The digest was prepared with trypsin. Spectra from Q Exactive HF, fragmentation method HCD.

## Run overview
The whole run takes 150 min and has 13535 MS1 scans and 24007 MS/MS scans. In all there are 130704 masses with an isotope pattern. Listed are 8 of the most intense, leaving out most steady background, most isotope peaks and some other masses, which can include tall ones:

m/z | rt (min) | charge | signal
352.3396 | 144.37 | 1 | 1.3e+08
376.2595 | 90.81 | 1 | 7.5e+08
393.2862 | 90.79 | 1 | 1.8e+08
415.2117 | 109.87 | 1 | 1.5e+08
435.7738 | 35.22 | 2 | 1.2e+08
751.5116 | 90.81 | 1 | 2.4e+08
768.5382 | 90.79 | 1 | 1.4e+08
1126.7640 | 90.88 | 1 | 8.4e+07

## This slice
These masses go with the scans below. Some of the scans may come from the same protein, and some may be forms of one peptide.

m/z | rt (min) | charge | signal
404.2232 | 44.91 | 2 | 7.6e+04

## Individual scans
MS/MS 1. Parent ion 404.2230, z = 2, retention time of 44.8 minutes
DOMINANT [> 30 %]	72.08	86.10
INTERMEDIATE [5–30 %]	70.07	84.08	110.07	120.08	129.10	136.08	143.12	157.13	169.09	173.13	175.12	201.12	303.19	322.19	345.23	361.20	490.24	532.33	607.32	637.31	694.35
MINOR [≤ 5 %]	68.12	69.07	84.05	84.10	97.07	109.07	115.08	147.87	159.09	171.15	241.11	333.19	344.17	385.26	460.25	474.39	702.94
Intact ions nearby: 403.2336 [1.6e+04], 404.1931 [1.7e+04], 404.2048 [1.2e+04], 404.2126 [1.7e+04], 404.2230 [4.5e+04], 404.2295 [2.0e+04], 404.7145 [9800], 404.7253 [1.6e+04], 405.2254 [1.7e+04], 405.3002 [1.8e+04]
Annotated peaks: 175.12 y1 | 345.23 y3 | 460.25 y4 | 607.32 y5 | 694.35 y6 | 201.12 b2 | 173.13 a2 | 86.10 imm(L/I) | 120.08 imm(F)
Proposed peptides: {"LSFS(+27.99)GLR": "low", "LSVEGFR": "low"}
The evidence is split between these peptides.

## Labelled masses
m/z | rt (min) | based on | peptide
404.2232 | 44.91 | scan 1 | LSFS(+27.99)GLR (only a guess)